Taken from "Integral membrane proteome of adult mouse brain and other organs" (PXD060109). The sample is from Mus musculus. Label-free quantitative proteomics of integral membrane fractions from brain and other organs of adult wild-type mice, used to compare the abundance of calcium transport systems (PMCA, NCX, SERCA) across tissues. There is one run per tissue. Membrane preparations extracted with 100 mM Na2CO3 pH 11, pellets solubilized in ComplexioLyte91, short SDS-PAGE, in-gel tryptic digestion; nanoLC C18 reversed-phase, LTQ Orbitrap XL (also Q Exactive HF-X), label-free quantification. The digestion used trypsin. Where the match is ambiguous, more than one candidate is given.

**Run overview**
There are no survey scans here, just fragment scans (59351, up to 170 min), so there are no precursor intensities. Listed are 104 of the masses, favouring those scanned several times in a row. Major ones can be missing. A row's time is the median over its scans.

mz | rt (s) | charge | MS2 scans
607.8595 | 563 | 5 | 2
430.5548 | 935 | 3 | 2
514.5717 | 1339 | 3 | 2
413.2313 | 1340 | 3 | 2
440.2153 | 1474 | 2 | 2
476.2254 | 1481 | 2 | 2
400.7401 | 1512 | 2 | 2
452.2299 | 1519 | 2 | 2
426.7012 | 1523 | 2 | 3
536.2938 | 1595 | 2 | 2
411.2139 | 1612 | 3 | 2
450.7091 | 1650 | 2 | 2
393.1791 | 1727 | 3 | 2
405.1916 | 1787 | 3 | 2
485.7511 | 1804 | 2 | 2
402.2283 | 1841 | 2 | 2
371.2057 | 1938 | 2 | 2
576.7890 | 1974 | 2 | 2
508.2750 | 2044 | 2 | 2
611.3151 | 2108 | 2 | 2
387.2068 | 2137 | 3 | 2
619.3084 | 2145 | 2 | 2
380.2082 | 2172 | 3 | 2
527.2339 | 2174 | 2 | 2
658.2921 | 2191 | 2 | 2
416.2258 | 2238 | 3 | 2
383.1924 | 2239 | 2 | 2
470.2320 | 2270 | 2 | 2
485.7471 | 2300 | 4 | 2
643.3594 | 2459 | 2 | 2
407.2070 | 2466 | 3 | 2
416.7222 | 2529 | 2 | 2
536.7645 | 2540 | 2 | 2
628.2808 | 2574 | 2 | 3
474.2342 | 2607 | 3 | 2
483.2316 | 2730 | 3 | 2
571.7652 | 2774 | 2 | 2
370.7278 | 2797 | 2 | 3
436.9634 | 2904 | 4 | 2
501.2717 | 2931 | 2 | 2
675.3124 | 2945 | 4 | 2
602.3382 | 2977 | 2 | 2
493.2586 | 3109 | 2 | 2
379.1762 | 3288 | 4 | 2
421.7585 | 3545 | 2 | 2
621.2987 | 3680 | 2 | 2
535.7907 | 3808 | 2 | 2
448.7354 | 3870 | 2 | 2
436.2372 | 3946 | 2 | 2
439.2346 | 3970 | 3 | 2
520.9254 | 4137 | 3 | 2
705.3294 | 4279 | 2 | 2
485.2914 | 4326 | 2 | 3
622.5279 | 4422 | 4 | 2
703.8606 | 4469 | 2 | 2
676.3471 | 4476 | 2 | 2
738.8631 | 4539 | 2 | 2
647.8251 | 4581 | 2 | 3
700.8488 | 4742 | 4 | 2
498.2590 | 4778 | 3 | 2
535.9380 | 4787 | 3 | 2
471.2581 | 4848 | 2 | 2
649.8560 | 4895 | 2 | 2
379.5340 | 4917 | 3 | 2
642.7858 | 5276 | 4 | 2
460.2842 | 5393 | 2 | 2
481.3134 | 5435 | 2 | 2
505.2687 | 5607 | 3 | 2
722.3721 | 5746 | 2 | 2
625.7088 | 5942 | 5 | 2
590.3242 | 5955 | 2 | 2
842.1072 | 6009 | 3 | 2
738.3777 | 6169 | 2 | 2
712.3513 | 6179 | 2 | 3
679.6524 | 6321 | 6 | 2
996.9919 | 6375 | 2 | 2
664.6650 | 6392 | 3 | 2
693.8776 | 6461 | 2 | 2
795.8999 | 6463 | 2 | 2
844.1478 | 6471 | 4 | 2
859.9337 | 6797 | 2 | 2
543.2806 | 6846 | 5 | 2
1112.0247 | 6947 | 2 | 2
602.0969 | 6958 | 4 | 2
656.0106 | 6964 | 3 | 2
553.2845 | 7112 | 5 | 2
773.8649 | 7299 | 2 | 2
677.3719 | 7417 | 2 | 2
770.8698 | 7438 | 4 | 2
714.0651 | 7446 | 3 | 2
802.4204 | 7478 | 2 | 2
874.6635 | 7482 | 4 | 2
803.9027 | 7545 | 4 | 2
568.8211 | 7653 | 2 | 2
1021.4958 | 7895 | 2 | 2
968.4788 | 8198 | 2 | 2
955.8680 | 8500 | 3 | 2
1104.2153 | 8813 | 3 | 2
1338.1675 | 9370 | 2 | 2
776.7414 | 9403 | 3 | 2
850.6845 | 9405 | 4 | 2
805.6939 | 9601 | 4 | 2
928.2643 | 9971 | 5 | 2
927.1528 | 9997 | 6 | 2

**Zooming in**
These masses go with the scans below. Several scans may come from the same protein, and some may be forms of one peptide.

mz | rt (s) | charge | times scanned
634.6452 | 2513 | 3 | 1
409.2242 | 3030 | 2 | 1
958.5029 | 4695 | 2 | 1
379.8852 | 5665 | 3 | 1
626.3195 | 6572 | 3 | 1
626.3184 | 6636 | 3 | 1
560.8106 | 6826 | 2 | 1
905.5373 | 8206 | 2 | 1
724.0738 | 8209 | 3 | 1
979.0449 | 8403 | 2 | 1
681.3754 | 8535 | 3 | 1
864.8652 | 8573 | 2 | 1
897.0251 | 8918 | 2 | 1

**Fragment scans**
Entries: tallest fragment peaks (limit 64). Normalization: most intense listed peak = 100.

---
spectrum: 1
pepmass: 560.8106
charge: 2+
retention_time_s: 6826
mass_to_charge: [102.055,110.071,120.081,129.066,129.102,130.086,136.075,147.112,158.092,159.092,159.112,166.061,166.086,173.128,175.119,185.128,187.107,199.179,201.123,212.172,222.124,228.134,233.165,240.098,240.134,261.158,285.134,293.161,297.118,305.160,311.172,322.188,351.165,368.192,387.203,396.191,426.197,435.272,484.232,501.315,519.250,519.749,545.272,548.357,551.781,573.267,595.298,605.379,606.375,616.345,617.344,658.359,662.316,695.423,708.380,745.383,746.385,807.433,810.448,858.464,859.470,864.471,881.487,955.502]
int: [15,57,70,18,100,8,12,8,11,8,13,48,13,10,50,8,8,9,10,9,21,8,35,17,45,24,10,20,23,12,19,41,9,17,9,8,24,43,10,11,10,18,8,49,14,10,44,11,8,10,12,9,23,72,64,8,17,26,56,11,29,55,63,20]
Peptide matches:
#1 (pyro)-QKADFLIFR | 99%
Fragment matches:
mz,ion
120.081,imm F
158.092,y1-NH3
175.119,y1
222.124,b2-H2O
233.165,int(FL-CO)
240.134,b2
261.158,int(FL)
293.161,b3-H2O
305.160,y2-NH3
311.172,b3
322.188,y2
426.197,b4
435.272,y3
545.272,a5
548.357,y4
573.267,b5
695.423,y5
810.448,y6
881.487,y7

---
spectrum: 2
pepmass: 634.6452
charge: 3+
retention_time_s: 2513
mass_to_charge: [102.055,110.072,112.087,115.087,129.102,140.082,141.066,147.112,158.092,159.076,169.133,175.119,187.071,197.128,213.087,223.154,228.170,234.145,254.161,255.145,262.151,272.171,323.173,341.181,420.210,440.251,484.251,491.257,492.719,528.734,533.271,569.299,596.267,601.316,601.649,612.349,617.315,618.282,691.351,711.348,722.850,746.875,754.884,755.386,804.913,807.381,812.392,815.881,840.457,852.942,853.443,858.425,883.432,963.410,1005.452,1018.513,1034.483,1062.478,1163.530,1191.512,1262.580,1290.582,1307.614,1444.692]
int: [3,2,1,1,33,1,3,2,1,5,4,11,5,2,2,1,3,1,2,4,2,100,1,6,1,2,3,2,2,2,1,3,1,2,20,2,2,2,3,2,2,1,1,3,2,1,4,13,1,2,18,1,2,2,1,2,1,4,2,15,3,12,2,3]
Peptide matches:
#1 GESDTDRTTVEVKPDPR | 99%
Fragment matches:
mz,ion
102.055,imm E
112.087,imm R-NH3
158.092,y1-NH3
159.076,a2
175.119,y1
187.071,b2
213.087,int(PD)
228.170,int(VK)
254.161,y2-H2O
255.145,y2-NH3
272.171,y2
341.181,int(KPD)
440.251,int(VKPD)
484.251,y4
612.349,y5
815.881,b15 2+
840.457,y7
858.425,y15 2+
963.410,b9
1062.478,b10
1191.512,b11
1262.580,a12
1290.582,b12

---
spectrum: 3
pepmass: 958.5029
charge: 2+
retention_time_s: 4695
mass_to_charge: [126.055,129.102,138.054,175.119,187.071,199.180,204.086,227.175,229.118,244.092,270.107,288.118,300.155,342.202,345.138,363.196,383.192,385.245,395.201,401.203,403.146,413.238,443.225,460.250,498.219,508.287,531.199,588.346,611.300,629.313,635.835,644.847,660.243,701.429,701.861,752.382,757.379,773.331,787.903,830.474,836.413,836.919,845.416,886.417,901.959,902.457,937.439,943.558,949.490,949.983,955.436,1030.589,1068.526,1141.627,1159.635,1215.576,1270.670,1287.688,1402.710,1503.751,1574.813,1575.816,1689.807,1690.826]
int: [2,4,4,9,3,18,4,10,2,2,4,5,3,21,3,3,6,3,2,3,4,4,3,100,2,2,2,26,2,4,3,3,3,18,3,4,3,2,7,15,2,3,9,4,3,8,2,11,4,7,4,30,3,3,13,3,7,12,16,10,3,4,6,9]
Peptide matches:
#1 ILDATDQESLELKPTSR | 99%
Fragment matches:
mz,ion
175.119,y1
187.071,int(DA)
199.180,a2
227.175,b2
229.118,int(LD)
244.092,int(DQ)
270.107,int(DAT-H2O)
288.118,int(DAT)
300.155,int(LDA)
342.202,b3
345.138,int(TDQ)
363.196,y3
385.245,a4
401.203,int(LDAT)
403.146,int(DATD)
413.238,b4
443.225,y4-NH3
460.250,y4
588.346,y5
611.300,b6-H2O
629.313,b6
635.835,y11-NH3 2+
701.429,y6
701.861,y12 2+
752.382,y13 2+
757.379,b7
787.903,y14 2+
830.474,y7
836.413,y15-H2O 2+
836.919,y15-H2O 2+ iso1
845.416,y15 2+
886.417,b8
901.959,y16 2+
943.558,y8
949.490,precursor-H2O 2+
949.983,precursor-NH3 2+
955.436,b9-H2O
1030.589,y9
1068.526,b10-H2O
1141.627,y10-H2O
1159.635,y10
1215.576,b11
1270.670,y11-NH3
1287.688,y11
1402.710,y12
1503.751,y13
1574.813,y14
1575.816,y14 iso1
1689.807,y15

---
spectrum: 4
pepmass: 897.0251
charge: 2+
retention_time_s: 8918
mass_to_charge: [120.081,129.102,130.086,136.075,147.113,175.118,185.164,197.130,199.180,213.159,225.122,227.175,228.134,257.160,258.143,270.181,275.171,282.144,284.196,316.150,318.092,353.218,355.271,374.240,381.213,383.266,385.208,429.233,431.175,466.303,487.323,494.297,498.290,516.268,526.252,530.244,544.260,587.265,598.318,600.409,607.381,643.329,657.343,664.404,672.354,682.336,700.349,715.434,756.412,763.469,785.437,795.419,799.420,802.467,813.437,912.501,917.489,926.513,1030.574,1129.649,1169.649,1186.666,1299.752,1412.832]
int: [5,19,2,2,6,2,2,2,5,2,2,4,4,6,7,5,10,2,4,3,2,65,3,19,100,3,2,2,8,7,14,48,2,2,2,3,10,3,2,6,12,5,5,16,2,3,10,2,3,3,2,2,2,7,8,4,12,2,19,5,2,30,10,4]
Peptide matches:
#1 (pyro)-QIGVLLGVLDSDIIVQK | 99%
Fragment matches:
mz,ion
129.102,y1-H2O
130.086,y1-NH3
147.113,y1
185.164,int(VL-CO)
197.130,a2
199.180,int(LL-CO)
213.159,int(VL)
225.122,b2
227.175,int(LL)
228.134,int(VQ)
257.160,y2-H2O
258.143,y2-NH3
270.181,int(IGV)
275.171,y2
282.144,b3
284.196,int(LLG)
316.150,int(LDS)
318.092,int(DSD)
353.218,a4
374.240,y3
381.213,b4
383.266,int(IGVL)
385.208,int(GVLD)
429.233,int(SDII)
431.175,int(LDSD)
466.303,a5
487.323,y4
494.297,b5
600.409,y5
607.381,b6
664.404,b7
715.434,y6
763.469,b8
785.437,y7-NH3
802.467,y7
917.489,y8
1030.574,y9
1129.649,y10
1169.649,y11-NH3
1186.666,y11
1299.752,y12
1412.832,y13

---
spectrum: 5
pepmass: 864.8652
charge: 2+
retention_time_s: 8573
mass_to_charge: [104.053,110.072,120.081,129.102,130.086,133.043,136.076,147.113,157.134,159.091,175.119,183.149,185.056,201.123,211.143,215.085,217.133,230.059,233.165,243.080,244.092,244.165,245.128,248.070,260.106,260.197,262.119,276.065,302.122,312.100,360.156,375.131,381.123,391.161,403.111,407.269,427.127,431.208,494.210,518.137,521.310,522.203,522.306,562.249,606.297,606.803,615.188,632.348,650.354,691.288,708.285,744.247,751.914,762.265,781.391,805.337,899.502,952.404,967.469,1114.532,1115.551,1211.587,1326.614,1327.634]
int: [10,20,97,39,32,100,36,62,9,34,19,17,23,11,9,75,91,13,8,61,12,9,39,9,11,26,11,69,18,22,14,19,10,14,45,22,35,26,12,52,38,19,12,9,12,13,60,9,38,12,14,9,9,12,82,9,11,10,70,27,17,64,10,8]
Peptide matches:
#1 C(pyrocam)VC(cam)DPFWMENFIK | 75%
Fragment matches:
mz,ion
104.053,imm M
120.081,imm F
129.102,y1-H2O
130.086,y1-NH3
133.043,imm C(cam)
147.113,y1
159.091,imm W
215.085,a2
217.133,int(PF-CO)
243.080,b2
244.092,int(EN)
245.128,int(PF)
248.070,int(C(cam)D-CO)
260.106,int(VC(cam))
260.197,y2
262.119,int(NF)
276.065,int(C(cam)D)
360.156,int(DPF)
375.131,int(VC(cam)D)
391.161,int(ENF)
403.111,b3
407.269,y3
431.208,int(PFW)
518.137,b4
521.310,y4
522.203,int(MENF)
562.249,int(PFWM)
606.297,y9 2+
606.803,y9 2+ iso1
615.188,b5
632.348,y5-H2O
650.354,y5
691.288,int(PFWME)
744.247,b6-H2O
762.265,b6
781.391,y6
805.337,int(PFWMEN)
967.469,y7
1114.532,y8
1211.587,y9
1326.614,y10

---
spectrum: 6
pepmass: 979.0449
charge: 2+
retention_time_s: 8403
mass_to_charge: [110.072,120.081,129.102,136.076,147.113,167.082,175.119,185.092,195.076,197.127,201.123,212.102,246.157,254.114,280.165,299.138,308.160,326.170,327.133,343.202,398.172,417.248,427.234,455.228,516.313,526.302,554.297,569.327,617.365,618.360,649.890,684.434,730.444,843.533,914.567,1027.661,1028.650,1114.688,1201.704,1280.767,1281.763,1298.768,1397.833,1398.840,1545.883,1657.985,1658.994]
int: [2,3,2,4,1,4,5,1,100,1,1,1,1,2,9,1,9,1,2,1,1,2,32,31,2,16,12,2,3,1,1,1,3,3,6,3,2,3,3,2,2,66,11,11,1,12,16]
Peptide matches: unidentified

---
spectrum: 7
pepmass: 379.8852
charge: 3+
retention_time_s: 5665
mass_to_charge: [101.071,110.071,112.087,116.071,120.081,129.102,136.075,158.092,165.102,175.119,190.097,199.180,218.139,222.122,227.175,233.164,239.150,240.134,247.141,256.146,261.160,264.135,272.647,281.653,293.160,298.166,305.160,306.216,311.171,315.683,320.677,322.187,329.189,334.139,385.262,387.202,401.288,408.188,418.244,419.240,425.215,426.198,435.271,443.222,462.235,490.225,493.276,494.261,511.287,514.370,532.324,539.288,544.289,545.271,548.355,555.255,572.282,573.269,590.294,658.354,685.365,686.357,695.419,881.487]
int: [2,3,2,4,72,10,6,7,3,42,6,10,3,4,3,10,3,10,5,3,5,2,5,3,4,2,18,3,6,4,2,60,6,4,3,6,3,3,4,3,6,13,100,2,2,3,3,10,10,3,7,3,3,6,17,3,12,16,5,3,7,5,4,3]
Against scan 1, this peptide measures about 17.03 Da heavier. Shared peaks include that scan's y1, y2, y3, y4, y5 and y7. Moved by the same mass: that scan's b4 to 443.222, b5 to 590.294.
Peptide matches:
#1 QKADFLIFR | 99%
Fragment matches:
mz,ion
101.071,a1
112.087,imm R-NH3
120.081,b2-H2O 2+
158.092,y1-NH3
175.119,y1
199.180,int(LI-CO)
218.139,y3 2+
227.175,int(LI)
233.164,int(FL-CO)
239.150,b2-H2O
240.134,b2-NH3
261.160,int(FL)
305.160,y2-NH3
311.171,b3-NH3
322.187,y2
334.139,int(ADF)
418.244,y3-NH3
425.215,b4-H2O
426.198,b4-NH3
435.271,y3
443.222,b4
462.235,int(KADF)
548.355,y4
572.282,b5-H2O
573.269,b5-NH3
590.294,b5
685.365,b6-H2O
695.419,y5
881.487,y7

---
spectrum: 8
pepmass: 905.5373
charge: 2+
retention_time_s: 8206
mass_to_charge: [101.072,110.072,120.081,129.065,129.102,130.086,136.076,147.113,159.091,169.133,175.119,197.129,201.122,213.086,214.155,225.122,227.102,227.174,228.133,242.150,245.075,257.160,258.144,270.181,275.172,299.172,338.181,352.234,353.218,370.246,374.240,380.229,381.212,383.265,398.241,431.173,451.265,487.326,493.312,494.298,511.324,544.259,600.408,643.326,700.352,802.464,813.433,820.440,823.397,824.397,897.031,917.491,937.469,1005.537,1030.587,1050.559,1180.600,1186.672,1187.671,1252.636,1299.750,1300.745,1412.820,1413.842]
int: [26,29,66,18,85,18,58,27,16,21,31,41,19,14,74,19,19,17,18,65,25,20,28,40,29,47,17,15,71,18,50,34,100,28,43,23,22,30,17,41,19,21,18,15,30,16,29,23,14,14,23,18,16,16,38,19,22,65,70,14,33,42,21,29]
Against scan 4, the neutral mass is about 17.02 Da heavier. Shared peaks include that scan's y3, y4, y5, y7, y8, y9, y11 and y12. Moved by the same mass: that scan's b2 to 242.150, b3 to 299.172, b4 to 398.241, b5 to 511.324.
Peptide matches:
#1 QIGVLLGVLDSDIIVQK | 99%
Fragment matches:
mz,ion
101.072,a1
129.102,y1-H2O
130.086,y1-NH3
147.113,y1
214.155,a2
225.122,b2-NH3
227.174,int(LL)
228.133,int(VQ)
242.150,b2
257.160,y2-H2O
258.144,y2-NH3
270.181,int(IGV)
275.172,y2
299.172,b3
370.246,a4
374.240,y3
380.229,b4-H2O
381.212,b4-NH3
383.265,int(IGVL)
398.241,b4
487.326,y4
493.312,b5-H2O
494.298,b5-NH3
511.324,b5
600.408,y5
802.464,y7
897.031,precursor-NH3 2+
917.491,y8
1030.587,y9
1186.672,y11
1187.671,y11 iso1
1299.750,y12
1300.745,y12 iso1

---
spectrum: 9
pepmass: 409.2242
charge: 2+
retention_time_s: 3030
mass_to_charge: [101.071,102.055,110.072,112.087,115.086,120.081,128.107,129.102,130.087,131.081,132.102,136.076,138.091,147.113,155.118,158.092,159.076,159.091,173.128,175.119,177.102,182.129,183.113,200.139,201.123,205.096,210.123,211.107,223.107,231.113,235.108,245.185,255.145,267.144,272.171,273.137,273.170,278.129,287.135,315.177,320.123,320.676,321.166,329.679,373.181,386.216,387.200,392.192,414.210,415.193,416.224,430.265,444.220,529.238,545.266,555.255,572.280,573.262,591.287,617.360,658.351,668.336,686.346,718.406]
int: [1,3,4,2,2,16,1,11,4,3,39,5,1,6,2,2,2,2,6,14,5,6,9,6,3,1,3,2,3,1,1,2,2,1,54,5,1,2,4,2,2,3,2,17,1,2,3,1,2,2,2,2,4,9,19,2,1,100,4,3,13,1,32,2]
Peptide matches:
#1 SAREEIL | 98%
Fragment matches:
mz,ion
102.055,imm E
112.087,imm R-NH3
131.081,a2
132.102,y1
159.076,b2
245.185,y2
278.129,b5-H2O 2+
287.135,b5 2+
315.177,b3
415.193,int(REE)
416.224,a4
444.220,b4
545.266,a5
555.255,b5-H2O
573.262,b5
658.351,a6
668.336,b6-H2O
686.346,b6

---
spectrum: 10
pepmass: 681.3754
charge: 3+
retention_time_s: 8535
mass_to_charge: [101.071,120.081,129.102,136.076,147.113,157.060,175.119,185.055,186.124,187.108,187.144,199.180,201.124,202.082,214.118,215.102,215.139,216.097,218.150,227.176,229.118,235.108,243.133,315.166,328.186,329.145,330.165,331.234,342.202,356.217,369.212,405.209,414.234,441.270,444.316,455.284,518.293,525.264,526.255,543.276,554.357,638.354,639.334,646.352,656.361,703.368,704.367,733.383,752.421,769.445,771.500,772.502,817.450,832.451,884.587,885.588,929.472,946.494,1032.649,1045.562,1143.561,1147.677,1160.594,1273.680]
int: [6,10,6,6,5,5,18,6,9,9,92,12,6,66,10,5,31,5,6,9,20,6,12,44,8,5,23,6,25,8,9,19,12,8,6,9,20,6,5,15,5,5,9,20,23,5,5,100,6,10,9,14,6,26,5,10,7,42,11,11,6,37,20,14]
Peptide matches:
#1 SNLVEIILDVNVSQLTER | 99%
Fragment matches:
mz,ion
101.071,imm Q
175.119,y1
185.055,b2-NH3
186.124,int(VN-CO)
187.108,int(VS)
199.180,int(II-CO)
201.124,int(VE-CO)
202.082,b2
214.118,int(VN)
215.102,int(DV)
216.097,int(SQ)
227.176,int(II)
229.118,int(VE)
243.133,int(EI)
315.166,b3
328.186,int(LDV)
329.145,int(DVN)
342.202,int(LVE)
356.217,int(EII)
405.209,y3
414.234,b4
441.270,int(ILDV)
455.284,int(LVEI)
518.293,y4
525.264,b5-H2O
526.255,b5-NH3
543.276,b5
638.354,b6-H2O
639.334,b6-NH3
646.352,y5
656.361,b6
733.383,y6
752.421,b7-NH3
769.445,b7
832.451,y7
929.472,y8-NH3
946.494,y8
1045.562,y9
1143.561,y10-NH3
1160.594,y10
1273.680,y11
Likely also present: TLDFIDVLLLAK, 2+, precursor 680.91. Ions: y1 147.113, b2 215.139, y2 218.150, b3 330.165, y3 331.234, y4 444.316, y7 771.500

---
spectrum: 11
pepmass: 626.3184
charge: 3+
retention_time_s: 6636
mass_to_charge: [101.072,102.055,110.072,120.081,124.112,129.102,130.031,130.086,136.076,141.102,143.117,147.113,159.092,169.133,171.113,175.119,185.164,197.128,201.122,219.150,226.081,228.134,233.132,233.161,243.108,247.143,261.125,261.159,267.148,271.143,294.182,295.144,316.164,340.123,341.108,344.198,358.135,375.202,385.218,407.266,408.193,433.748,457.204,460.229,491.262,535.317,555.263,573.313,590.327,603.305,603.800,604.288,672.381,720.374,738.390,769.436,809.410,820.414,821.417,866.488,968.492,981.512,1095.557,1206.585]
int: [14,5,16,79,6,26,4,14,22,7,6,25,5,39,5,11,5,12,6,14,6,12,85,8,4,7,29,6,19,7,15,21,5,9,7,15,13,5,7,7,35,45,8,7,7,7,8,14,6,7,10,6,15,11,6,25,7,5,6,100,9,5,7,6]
Peptide matches:
#1 M(ox)LFFVQNDPPHQLFK | 99%
Fragment matches:
mz,ion
101.072,imm Q
110.072,imm H
120.081,imm F
129.102,y1-H2O
130.086,y1-NH3
147.113,y1
197.128,b2-CH4SO
219.150,int(FV-CO)
228.134,int(VQ)
233.132,a2
243.108,int(QN)
247.143,int(FV)
261.125,b2
261.159,int(LF)
267.148,int(FF-CO)
294.182,y2
295.144,int(FF)
344.198,b3-CH4SO
358.135,int(QND)
375.202,int(FVQ)
385.218,y6 2+
407.266,y3
408.193,b3
433.748,y7 2+
457.204,int(VQND)
460.229,int(PPHQ)
491.262,y8 2+
535.317,y4
555.263,b4
573.313,int(PPHQL)
603.305,y10-H2O 2+
603.800,y10-NH3 2+
672.381,y5
769.436,y6
866.488,y7
981.512,y8
1095.557,y9
1206.585,y10-NH3

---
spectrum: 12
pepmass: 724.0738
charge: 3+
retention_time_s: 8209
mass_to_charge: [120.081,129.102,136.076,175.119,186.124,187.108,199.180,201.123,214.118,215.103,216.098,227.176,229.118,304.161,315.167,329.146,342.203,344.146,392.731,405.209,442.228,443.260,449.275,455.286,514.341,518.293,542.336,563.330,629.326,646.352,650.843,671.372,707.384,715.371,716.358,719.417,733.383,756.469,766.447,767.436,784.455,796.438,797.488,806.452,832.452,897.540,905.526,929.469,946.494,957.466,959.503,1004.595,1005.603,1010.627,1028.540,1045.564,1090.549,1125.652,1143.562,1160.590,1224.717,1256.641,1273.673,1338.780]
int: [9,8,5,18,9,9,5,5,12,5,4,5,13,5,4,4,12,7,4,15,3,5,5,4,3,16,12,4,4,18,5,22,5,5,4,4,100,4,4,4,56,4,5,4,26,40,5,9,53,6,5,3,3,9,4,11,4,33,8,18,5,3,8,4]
Against scan 10, this peptide measures about 128.10 Da heavier. Shared peaks include that scan's y4, y5, y6, y7, y8, y9, y10 and y11. Moved by the same mass: that scan's b3 to 443.260 (b4 here), b5 to 671.372 (b6 here), b6 to 784.455 (b7 here), b7 to 897.540 (b8 here).
Peptide matches:
#1 KSNLVEIILDVNVSQLTER | 99%
Fragment matches:
mz,ion
175.119,y1
186.124,int(VN-CO)
187.108,int(VS)
199.180,int(II-CO)
201.123,int(VE-CO)
214.118,int(VN)
215.103,int(DV)
216.098,int(SQ)
227.176,int(II)
229.118,int(VE)
304.161,y2
315.167,y5-NH3 2+
329.146,int(DVN)
342.203,int(LVE)
392.731,b7 2+
405.209,y3
442.228,int(LDVN)
443.260,b4
449.275,b8 2+
455.286,int(LVEI)
518.293,y4
563.330,b10 2+
629.326,y5-NH3
646.352,y5
671.372,b6
715.371,y6-H2O
716.358,y6-NH3
719.417,b13 2+
733.383,y6
766.447,b7-H2O
767.436,b7-NH3
784.455,b7
832.452,y7
897.540,b8
929.469,y8-NH3
946.494,y8
1010.627,b9
1028.540,y9-NH3
1045.564,y9
1125.652,b10
1143.562,y10-NH3
1160.590,y10
1224.717,b11
1256.641,y11-NH3
1273.673,y11

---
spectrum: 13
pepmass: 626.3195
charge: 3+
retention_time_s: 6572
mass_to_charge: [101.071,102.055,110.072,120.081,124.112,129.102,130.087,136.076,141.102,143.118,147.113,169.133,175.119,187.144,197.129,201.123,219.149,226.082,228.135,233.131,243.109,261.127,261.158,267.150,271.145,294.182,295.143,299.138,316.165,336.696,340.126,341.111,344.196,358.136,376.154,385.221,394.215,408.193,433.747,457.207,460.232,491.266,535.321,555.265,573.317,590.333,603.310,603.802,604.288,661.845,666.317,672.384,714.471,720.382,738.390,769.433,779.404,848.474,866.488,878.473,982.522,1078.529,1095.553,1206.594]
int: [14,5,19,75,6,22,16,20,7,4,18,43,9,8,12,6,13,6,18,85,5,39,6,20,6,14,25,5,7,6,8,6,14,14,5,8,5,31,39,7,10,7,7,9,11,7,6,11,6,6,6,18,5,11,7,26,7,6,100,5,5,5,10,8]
Same precursor as scan 11. The peaks in common include scan 11's y4, y5, y6, y6 2+, y7, y7 2+, y8 2+ and y9.
Peptide matches:
#1 M(ox)LFFVQNDPPHQLFK | 99%
Fragment matches:
mz,ion
101.071,imm Q
110.072,imm H
120.081,imm F
129.102,y1-H2O
130.087,y1-NH3
147.113,y1
197.129,b2-CH4SO
228.135,int(VQ)
233.131,a2
243.109,int(QN)
261.127,b2
261.158,int(LF)
267.150,int(FF-CO)
294.182,y2
295.143,int(FF)
336.696,y5 2+
344.196,b3-CH4SO
358.136,int(QND)
385.221,y6 2+
394.215,int(FFV)
408.193,b3
433.747,y7 2+
457.207,int(VQND)
460.232,int(PPHQ)
491.266,y8 2+
535.321,y4
555.265,b4
573.317,int(PPHQL)
590.333,b5-CH4SO
603.310,y10-H2O 2+
603.802,y10-NH3 2+
661.845,y11 2+
672.384,y5
720.382,int(PPHQLF)
769.433,y6
866.488,y7
1078.529,y9-NH3
1095.553,y9
1206.594,y10-NH3

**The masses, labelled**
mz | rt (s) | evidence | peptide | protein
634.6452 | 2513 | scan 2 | GESDTDRTTVEVKPDPR | Kiaa0319l
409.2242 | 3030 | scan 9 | SAREEIL | Kiaa0319l (or a close relative)
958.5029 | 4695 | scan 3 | ILDATDQESLELKPTSR | Kiaa0319l
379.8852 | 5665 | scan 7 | QKADFLIFR | Kiaa0319l
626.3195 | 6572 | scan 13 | M(ox)LFFVQNDPPHQLFK | Kiaa0319l
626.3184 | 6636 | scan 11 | M(ox)LFFVQNDPPHQLFK | Kiaa0319l
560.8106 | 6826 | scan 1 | (pyro)-QKADFLIFR | Kiaa0319l
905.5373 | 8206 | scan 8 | QIGVLLGVLDSDIIVQK | Kiaa0319l
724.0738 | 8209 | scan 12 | KSNLVEIILDVNVSQLTER | Kiaa0319l
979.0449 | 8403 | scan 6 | not assigned | -
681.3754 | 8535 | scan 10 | SNLVEIILDVNVSQLTER | Kiaa0319l
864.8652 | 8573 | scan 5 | C(pyrocam)VC(cam)DPFWMENFIK (uncertain) | Kiaa0319l, if the peptide is right
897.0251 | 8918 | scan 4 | (pyro)-QIGVLLGVLDSDIIVQK | Kiaa0319l

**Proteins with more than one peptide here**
- Scans 1, 2, 3, 4, 7, 8, 9, 10, 11, 12 and 13: 8 peptides of Dyslexia-associated protein KIAA0319-like protein (Kiaa0319l, Q8K135). These scans cover residues 770-805, 813-829, 840-854, 869-877, 969-985 and 1042-1048 of its 1048 residues. 1 of the peptides could also come from a close relative. Scan 5 may belong here too.